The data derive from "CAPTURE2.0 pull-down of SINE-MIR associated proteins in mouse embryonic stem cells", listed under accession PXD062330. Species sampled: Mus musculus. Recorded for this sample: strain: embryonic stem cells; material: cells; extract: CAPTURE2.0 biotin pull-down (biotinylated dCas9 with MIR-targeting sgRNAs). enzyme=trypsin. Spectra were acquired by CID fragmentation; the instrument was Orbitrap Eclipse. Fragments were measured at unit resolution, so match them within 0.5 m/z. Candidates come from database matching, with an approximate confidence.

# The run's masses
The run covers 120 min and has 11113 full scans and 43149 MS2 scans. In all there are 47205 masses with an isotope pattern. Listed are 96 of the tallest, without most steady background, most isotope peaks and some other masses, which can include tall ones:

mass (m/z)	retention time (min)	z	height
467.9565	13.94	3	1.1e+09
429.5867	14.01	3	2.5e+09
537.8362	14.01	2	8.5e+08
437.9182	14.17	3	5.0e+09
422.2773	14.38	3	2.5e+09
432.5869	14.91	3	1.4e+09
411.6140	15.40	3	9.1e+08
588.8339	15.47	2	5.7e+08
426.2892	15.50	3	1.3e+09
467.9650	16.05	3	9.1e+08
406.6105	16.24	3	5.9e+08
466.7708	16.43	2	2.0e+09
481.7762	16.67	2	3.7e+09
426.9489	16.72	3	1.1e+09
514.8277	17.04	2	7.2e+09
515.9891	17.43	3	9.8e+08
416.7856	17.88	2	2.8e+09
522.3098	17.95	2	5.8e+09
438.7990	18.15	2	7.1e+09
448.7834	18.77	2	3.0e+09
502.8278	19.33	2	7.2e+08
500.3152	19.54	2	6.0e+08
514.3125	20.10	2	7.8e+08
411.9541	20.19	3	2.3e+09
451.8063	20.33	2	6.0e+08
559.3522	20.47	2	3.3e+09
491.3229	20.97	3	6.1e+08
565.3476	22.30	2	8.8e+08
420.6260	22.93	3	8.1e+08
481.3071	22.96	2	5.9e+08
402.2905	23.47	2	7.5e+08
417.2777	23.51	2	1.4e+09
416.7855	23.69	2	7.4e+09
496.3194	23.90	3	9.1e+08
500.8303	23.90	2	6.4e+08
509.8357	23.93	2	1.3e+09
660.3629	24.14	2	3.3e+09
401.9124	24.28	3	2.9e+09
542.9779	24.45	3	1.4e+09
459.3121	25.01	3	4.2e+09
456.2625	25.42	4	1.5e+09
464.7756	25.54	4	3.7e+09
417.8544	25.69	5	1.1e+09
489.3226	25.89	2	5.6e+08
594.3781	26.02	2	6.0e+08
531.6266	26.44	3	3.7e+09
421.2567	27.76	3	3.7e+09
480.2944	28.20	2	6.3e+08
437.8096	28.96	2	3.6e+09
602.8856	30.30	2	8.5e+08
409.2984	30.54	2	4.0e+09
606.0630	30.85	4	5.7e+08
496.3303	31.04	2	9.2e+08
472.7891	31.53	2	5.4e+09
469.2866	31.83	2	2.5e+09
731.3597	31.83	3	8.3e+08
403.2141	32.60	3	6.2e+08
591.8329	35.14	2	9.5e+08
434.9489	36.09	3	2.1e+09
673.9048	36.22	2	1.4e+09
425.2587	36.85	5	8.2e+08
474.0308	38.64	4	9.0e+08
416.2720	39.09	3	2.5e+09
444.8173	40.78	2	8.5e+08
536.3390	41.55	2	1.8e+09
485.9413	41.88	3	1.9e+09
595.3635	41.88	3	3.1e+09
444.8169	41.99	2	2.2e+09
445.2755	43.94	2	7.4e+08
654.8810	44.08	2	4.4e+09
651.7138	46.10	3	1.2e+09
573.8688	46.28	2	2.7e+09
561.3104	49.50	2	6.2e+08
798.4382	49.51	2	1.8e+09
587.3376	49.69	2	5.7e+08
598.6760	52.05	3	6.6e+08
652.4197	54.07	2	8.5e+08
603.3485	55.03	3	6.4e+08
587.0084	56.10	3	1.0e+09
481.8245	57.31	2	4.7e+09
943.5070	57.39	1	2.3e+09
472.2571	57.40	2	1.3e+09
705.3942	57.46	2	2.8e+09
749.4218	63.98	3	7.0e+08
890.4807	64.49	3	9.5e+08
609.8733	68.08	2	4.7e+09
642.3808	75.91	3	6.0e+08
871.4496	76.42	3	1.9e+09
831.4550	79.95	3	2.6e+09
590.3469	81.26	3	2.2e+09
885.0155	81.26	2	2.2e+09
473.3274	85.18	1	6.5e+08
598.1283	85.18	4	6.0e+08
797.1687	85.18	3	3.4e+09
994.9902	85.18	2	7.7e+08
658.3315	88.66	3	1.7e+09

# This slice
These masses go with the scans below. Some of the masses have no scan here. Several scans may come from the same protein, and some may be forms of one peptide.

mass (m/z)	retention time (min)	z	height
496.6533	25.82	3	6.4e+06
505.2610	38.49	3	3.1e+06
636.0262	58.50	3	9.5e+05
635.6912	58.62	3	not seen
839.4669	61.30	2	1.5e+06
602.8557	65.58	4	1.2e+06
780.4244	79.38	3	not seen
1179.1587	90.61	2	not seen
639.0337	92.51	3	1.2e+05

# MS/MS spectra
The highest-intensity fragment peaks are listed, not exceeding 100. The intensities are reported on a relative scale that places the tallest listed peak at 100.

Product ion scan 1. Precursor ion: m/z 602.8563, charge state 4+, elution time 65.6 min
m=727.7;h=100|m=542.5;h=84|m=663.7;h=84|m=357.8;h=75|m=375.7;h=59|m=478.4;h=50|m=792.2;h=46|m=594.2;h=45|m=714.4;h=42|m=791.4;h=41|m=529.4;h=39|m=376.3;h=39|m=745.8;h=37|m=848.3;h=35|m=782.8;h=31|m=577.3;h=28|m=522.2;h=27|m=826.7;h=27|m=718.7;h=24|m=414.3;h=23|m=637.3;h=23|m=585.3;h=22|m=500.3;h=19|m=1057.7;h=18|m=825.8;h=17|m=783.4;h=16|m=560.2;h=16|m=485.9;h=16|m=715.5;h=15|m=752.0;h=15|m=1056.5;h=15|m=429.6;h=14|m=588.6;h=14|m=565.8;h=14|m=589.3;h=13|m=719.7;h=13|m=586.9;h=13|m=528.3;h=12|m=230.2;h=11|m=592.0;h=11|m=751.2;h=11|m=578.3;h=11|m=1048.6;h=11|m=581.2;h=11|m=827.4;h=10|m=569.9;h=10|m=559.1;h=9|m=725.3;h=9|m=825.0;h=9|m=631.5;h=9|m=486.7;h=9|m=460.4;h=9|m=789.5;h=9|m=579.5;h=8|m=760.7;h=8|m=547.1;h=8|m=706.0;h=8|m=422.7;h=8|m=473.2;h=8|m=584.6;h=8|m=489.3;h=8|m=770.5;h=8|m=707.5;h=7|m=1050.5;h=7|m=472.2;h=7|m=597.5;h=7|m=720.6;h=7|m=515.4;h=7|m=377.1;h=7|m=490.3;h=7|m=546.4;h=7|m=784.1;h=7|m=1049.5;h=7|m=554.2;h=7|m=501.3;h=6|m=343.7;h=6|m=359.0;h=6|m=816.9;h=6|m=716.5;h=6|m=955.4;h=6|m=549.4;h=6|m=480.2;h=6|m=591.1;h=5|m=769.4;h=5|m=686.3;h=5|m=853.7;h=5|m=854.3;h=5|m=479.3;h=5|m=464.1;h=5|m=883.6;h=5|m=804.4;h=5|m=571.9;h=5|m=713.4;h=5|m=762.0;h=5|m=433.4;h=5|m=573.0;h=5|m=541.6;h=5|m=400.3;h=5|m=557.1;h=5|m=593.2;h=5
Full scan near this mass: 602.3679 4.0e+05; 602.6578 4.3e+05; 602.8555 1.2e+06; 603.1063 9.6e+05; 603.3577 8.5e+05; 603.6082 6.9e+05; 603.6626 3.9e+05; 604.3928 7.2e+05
Best match: (tmt)-AFEHLQQLELIK(tmt)PVER [confident, 99%]
Explained peaks: 500.3 [y4], 429.6 [y5 2+], 727.7 [y10 2+], 791.4 [y11 2+], 528.3 [y11 3+], 848.3 [y12 2+], 577.3 [b3], 714.4 [b4], 357.8 [b4 2+], 414.3 [b5 2+], 478.4 [b6 2+], 637.3 [b12 3+], 745.8 [b15 3+], 549.4 [a3], 542.5 [b7 2+ or y7 2+], 663.7 [y9 2+ or b9 2+], 501.3 [y4 isotope], 578.3 [b3 isotope], 715.5 [b4 isotope]

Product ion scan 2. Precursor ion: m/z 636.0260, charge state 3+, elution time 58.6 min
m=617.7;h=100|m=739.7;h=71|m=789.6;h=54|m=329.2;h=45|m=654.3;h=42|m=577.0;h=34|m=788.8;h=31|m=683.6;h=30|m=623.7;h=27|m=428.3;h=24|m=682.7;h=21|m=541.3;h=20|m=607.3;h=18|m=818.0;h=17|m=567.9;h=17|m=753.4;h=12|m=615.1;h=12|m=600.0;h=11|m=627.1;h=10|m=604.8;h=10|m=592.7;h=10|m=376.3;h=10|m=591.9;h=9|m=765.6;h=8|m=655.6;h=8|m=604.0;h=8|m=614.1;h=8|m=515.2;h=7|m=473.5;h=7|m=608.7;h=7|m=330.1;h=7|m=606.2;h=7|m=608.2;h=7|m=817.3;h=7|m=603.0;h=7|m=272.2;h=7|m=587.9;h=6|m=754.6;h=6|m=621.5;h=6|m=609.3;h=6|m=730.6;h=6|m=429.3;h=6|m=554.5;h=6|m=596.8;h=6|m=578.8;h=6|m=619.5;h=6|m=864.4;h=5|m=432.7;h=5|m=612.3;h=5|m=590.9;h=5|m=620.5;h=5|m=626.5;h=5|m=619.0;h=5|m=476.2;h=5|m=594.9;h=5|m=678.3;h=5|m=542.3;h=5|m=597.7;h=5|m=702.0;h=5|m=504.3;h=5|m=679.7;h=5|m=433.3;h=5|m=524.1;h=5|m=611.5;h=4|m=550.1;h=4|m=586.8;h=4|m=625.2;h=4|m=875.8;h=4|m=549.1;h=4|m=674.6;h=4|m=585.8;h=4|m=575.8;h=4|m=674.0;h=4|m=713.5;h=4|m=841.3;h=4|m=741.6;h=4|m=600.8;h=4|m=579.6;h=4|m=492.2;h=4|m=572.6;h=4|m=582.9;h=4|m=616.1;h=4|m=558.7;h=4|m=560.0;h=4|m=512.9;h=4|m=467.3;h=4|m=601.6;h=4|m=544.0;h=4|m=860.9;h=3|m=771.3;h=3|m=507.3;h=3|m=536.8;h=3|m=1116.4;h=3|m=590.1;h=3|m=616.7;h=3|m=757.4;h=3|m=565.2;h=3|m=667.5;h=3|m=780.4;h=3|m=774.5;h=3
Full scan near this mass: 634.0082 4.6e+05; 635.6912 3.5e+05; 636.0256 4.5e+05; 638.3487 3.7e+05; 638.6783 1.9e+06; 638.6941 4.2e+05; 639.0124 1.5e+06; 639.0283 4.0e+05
Best match: (tmt)-TAIYGESNSVLIVGPR via the M+1 peak [confident, 99%]
Explained peaks: 272.2 [y2], 329.2 [y3], 428.3 [y4], 541.3 [y5], 654.3 [y6], 753.4 [y7], 515.2 [b3], 678.3 [b4], 864.4 [b6], 577.0 [b9 2+], 682.7 [b11 2+], 739.7 [b12 2+], 788.8 [b13 2+], 567.9 [b9-H2O 2+], 429.3 [y4 isotope], 542.3 [y5 isotope], 754.6 [y7 isotope]

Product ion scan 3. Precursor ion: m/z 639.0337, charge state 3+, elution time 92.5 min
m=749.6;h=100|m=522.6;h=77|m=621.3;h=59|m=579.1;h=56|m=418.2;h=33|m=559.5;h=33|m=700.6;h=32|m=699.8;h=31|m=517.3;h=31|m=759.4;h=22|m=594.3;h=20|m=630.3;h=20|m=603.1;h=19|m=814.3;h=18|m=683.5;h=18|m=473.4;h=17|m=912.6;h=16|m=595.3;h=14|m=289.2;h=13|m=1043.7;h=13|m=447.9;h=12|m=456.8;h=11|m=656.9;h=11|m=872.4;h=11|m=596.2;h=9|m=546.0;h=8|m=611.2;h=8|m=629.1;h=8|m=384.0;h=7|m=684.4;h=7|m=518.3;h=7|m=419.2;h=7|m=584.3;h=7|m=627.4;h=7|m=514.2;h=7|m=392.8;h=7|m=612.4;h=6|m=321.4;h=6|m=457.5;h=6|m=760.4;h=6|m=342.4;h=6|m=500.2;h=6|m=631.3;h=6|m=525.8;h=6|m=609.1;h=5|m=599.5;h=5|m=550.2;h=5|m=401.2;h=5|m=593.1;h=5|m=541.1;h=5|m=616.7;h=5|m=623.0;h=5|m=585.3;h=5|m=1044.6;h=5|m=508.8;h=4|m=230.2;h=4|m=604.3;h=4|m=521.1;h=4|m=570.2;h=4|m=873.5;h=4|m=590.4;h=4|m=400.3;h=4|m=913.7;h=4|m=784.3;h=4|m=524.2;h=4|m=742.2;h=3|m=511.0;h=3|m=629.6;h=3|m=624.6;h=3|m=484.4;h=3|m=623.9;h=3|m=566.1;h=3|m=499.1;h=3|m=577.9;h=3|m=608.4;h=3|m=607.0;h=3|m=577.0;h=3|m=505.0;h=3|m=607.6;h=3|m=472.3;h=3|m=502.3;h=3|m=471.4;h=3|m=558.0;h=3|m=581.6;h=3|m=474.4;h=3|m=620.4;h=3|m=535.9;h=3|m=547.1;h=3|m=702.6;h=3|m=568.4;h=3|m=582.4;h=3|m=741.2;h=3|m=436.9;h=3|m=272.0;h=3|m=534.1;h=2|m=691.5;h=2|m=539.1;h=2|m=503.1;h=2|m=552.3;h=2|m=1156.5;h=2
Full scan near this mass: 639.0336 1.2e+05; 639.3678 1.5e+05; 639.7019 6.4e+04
Best match: (tmt)-IQIVTQMLELVENR [confident, 99%]
Explained peaks: 289.2 [y2], 418.2 [y3], 517.3 [y4], 630.3 [y5], 759.4 [y6], 872.4 [y7], 502.3 [y8 2+], 471.4 [b2], 683.5 [b4], 912.6 [b6], 456.8 [b6 2+], 1043.7 [b7], 522.6 [b7 2+], 579.1 [b8 2+], 699.8 [b10 2+], 749.6 [b11 2+], 814.3 [b12 2+], 419.2 [y3 isotope], 518.3 [y4 isotope], 631.3 [y5 isotope], 684.4 [b4 isotope], 760.4 [y6 isotope], 873.5 [y7 isotope], 913.7 [b6 isotope], 1044.6 [b7 isotope]

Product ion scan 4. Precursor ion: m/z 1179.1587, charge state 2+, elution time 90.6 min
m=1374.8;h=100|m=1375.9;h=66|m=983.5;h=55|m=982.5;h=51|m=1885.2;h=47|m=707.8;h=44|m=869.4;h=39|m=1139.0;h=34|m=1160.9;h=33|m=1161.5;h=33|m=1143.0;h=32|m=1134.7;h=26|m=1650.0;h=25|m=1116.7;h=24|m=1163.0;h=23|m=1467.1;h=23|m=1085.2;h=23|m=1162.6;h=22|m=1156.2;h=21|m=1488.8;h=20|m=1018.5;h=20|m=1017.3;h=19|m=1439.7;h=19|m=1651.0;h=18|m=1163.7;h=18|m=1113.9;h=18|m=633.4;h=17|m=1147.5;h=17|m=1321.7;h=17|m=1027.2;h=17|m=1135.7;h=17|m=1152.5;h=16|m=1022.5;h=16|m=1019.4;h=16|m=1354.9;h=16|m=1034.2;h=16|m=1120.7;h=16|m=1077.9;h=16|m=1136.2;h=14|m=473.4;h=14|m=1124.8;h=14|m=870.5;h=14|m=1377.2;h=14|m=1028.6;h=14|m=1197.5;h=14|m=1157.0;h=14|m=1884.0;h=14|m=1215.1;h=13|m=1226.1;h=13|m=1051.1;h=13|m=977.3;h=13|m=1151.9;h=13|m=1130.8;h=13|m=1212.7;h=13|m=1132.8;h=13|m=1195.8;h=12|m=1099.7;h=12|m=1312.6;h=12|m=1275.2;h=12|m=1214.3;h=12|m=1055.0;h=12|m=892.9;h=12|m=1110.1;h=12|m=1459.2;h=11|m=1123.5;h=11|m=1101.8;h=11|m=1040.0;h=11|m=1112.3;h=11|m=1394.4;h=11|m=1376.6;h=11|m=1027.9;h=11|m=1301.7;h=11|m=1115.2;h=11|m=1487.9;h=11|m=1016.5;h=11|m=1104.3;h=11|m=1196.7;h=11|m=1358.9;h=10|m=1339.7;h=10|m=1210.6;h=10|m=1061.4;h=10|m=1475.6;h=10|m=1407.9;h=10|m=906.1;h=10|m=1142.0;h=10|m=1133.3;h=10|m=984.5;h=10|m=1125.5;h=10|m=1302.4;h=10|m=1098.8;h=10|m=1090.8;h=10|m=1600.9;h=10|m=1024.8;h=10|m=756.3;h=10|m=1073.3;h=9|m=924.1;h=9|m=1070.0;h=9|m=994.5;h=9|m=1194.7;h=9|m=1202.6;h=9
Best match: (tmt)-GWPWLLPDGSPVDIFAK(tmt) via the M+1 peak [likely, 80%]
Explained peaks: 1018.5 [y7], 1374.8 [y11], 1487.9 [y12], 1600.9 [y13], 1884.0 [y15], 473.4 [b2], 756.3 [b4], 869.4 [b5], 982.5 [b6], 1194.7 [b8], 1650.0 [b13], 870.5 [b5 isotope], 1375.9 [y11 isotope], 1651.0 [b13 isotope]

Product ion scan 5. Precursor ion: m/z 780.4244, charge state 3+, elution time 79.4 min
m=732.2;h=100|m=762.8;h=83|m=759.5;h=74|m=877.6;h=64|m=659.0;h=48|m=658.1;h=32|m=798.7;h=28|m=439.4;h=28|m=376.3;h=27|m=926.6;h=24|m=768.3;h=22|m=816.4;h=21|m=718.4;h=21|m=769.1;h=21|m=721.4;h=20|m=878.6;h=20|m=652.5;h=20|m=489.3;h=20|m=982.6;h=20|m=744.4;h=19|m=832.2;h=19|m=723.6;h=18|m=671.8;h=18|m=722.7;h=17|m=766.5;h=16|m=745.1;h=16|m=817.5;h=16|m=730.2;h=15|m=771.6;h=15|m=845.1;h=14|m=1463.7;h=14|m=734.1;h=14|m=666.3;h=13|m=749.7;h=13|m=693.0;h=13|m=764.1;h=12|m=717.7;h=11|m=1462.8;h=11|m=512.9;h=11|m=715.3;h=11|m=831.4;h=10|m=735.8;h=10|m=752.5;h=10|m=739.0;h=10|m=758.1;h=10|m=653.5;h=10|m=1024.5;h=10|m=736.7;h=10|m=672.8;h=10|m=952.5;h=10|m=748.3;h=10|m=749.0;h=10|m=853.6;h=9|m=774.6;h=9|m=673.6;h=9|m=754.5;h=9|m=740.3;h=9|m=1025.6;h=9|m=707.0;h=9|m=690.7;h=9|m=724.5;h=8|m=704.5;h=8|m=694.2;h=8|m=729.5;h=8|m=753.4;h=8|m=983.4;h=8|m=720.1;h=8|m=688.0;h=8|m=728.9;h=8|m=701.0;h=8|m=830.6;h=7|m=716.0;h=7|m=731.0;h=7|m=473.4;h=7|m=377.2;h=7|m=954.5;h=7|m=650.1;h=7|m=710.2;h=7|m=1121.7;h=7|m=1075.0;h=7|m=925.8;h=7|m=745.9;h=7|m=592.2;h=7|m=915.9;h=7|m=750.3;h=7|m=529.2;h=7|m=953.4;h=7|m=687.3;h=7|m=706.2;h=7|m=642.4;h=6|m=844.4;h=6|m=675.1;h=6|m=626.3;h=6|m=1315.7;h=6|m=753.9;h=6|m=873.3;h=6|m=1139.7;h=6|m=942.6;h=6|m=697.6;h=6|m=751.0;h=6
Best match: (tmt)-QIHLMNSFDFPQYLK(tmt) [confident, 99%]
Explained peaks: 376.3 [y1], 489.3 [y2], 652.5 [y3], 877.6 [y5], 439.4 [y5 2+], 1024.5 [y6], 512.9 [y6 2+], 1139.7 [y7], 687.3 [y9 2+], 744.4 [y10 2+], 721.4 [b4], 1315.7 [b9], 658.1 [b9 2+], 1462.8 [b10], 732.2 [b10 2+], 844.4 [b12 2+], 982.6 [b14 2+ or y14-H2O 2+], 774.6 [parent-H2O 3+], 377.2 [y1 isotope], 653.5 [y3 isotope], 878.6 [y5 isotope]

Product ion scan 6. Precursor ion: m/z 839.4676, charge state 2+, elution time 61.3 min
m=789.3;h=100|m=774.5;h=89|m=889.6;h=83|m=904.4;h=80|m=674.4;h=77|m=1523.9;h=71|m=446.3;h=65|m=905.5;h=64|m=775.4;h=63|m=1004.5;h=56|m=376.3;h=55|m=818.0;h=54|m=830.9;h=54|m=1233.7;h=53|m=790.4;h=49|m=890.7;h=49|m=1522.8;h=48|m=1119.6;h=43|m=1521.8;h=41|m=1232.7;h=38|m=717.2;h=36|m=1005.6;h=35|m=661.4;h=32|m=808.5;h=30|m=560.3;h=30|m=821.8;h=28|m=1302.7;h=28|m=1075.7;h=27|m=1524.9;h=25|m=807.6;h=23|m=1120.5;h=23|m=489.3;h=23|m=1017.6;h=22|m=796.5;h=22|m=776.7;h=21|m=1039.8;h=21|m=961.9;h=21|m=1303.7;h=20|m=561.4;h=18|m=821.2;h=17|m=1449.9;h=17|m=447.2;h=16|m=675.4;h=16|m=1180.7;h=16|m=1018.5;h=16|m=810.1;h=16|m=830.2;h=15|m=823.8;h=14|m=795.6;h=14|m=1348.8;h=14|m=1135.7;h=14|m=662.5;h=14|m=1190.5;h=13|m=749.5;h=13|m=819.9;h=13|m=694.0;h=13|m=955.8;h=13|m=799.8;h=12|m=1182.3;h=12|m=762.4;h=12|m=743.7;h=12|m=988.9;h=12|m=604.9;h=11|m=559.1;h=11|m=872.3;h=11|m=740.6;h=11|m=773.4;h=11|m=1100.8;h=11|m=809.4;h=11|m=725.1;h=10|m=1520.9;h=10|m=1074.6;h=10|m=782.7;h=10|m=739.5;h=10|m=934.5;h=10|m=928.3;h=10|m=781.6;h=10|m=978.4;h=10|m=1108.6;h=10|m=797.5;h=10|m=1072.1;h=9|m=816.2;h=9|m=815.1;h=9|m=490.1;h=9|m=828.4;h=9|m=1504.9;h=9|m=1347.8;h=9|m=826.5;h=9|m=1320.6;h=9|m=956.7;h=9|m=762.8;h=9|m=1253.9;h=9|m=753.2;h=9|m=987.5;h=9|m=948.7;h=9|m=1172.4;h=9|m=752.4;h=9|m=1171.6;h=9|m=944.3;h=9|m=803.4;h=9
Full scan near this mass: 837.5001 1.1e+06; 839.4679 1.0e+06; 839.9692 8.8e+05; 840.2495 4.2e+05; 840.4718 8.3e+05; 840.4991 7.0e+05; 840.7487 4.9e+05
Best match: (tmt)-TDLDDDITALK(tmt) [confident, 99%]
Explained peaks: 376.3 [y1], 489.3 [y2], 661.4 [y4], 774.5 [y5], 889.6 [y6], 1004.5 [y7], 1119.6 [y8], 1232.7 [y9], 1347.8 [y10], 446.3 [b2], 674.4 [b4], 789.3 [b5], 904.4 [b6], 1017.6 [b7], 1302.7 [b10], 987.5 [y7-NH3], 1171.6 [b9-H2O], 560.3 [y3 or y8 2+], 830.9 [parent-H2O 2+], 447.2 [b2 isotope], 662.5 [y4 isotope], 675.4 [b4 isotope], 790.4 [b5 isotope], 890.7 [y6 isotope], 1005.6 [y7 isotope], 1018.5 [b7 isotope], 1120.5 [y8 isotope], 1303.7 [b10 isotope]

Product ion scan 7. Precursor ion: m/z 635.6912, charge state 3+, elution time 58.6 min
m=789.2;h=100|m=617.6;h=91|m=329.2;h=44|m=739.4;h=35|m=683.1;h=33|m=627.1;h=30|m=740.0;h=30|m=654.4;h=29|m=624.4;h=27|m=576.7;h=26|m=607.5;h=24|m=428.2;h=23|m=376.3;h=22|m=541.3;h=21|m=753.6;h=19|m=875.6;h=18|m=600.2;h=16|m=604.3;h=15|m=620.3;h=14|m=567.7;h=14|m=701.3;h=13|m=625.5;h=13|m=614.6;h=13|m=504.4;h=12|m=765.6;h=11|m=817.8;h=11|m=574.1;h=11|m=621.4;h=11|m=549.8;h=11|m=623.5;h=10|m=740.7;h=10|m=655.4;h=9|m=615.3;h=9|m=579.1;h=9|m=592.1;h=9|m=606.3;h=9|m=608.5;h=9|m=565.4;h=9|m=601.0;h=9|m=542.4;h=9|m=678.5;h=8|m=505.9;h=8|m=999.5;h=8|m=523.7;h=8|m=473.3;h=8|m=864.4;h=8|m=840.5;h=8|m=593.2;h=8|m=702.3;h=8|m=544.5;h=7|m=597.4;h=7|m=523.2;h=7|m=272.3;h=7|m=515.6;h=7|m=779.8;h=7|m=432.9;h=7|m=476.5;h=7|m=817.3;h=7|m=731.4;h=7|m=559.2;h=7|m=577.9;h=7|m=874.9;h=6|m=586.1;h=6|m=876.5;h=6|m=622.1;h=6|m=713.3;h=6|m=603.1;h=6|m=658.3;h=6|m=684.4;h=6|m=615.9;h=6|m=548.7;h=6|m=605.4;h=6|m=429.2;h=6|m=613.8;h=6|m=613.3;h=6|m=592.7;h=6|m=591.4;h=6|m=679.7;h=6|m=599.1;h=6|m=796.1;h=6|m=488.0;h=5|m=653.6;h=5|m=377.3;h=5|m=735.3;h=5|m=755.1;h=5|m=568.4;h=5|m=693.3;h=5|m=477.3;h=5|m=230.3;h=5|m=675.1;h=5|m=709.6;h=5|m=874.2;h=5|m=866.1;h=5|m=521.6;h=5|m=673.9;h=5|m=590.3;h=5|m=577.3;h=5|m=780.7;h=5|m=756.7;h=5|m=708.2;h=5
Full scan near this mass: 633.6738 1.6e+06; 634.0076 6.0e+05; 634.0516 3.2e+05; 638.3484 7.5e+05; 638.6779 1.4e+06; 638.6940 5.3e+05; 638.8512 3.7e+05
Best match: (tmt)-TAIYGESNSVLIVGPR [confident, 99%]
Explained peaks: 329.2 [y3], 428.2 [y4], 541.3 [y5], 654.4 [y6], 753.6 [y7], 840.5 [y8], 614.6 [y12 2+], 678.5 [b4], 864.4 [b6], 576.7 [b9 2+], 683.1 [b11 2+], 739.4 [b12 2+], 789.2 [b13 2+], 567.7 [b9-H2O 2+], 617.6 [b10-H2O 2+], 429.2 [y4 isotope], 542.4 [y5 isotope], 655.4 [y6 isotope]

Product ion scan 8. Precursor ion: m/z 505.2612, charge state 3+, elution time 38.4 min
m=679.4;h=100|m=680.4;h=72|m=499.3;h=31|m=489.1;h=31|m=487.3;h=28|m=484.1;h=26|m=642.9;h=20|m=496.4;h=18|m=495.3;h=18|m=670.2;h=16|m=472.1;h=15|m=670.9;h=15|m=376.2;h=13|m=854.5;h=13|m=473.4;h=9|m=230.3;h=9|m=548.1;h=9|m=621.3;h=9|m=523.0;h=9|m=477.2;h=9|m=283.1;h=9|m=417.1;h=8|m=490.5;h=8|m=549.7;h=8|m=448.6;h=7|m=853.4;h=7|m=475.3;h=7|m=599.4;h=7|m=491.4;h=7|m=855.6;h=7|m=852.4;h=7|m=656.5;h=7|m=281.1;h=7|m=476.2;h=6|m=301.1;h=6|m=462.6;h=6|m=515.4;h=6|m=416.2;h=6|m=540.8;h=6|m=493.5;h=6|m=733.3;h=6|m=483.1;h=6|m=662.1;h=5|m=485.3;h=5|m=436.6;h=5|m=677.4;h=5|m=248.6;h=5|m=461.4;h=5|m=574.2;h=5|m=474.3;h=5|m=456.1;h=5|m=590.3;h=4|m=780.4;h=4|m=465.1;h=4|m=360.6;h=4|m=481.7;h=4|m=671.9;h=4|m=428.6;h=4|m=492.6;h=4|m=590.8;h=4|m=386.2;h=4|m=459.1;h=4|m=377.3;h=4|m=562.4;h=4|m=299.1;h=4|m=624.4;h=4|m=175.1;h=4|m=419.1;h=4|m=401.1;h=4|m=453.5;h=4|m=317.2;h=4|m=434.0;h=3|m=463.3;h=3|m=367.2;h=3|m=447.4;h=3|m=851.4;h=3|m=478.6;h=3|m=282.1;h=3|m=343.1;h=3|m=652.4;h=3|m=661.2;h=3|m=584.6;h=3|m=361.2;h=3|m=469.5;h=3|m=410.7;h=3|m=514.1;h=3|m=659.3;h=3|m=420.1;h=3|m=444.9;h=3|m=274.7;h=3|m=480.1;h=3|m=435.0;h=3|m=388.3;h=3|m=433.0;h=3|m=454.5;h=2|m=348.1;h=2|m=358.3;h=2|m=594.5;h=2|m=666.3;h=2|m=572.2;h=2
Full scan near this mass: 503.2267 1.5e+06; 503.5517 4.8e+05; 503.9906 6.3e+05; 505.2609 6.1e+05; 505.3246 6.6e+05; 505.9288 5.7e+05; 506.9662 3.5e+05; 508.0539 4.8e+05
Best match: unassigned

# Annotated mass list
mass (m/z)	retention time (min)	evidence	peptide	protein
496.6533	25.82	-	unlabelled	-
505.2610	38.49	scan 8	unlabelled	-
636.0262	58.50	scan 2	(tmt)-TAIYGESNSVLIVGPR via the M+1 peak	Orc4
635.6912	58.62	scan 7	(tmt)-TAIYGESNSVLIVGPR	Orc4
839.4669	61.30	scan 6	(tmt)-TDLDDDITALK(tmt)	Cdc73
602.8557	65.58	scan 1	(tmt)-AFEHLQQLELIK(tmt)PVER	Orc4
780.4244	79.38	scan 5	(tmt)-QIHLMNSFDFPQYLK(tmt)	Orc4
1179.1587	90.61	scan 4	(tmt)-GWPWLLPDGSPVDIFAK(tmt) via the M+1 peak (uncertain)	Cdc73, if the peptide is right
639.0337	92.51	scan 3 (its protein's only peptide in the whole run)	(tmt)-IQIVTQMLELVENR	Ing2 (rests on one peptide)

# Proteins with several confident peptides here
- Scans 1, 2, 5 and 7: 3 peptides of Origin recognition complex subunit 4 (Orc4, O88708). These scans cover residues 52-67, 211-225 and 372-387 of its 433 residues.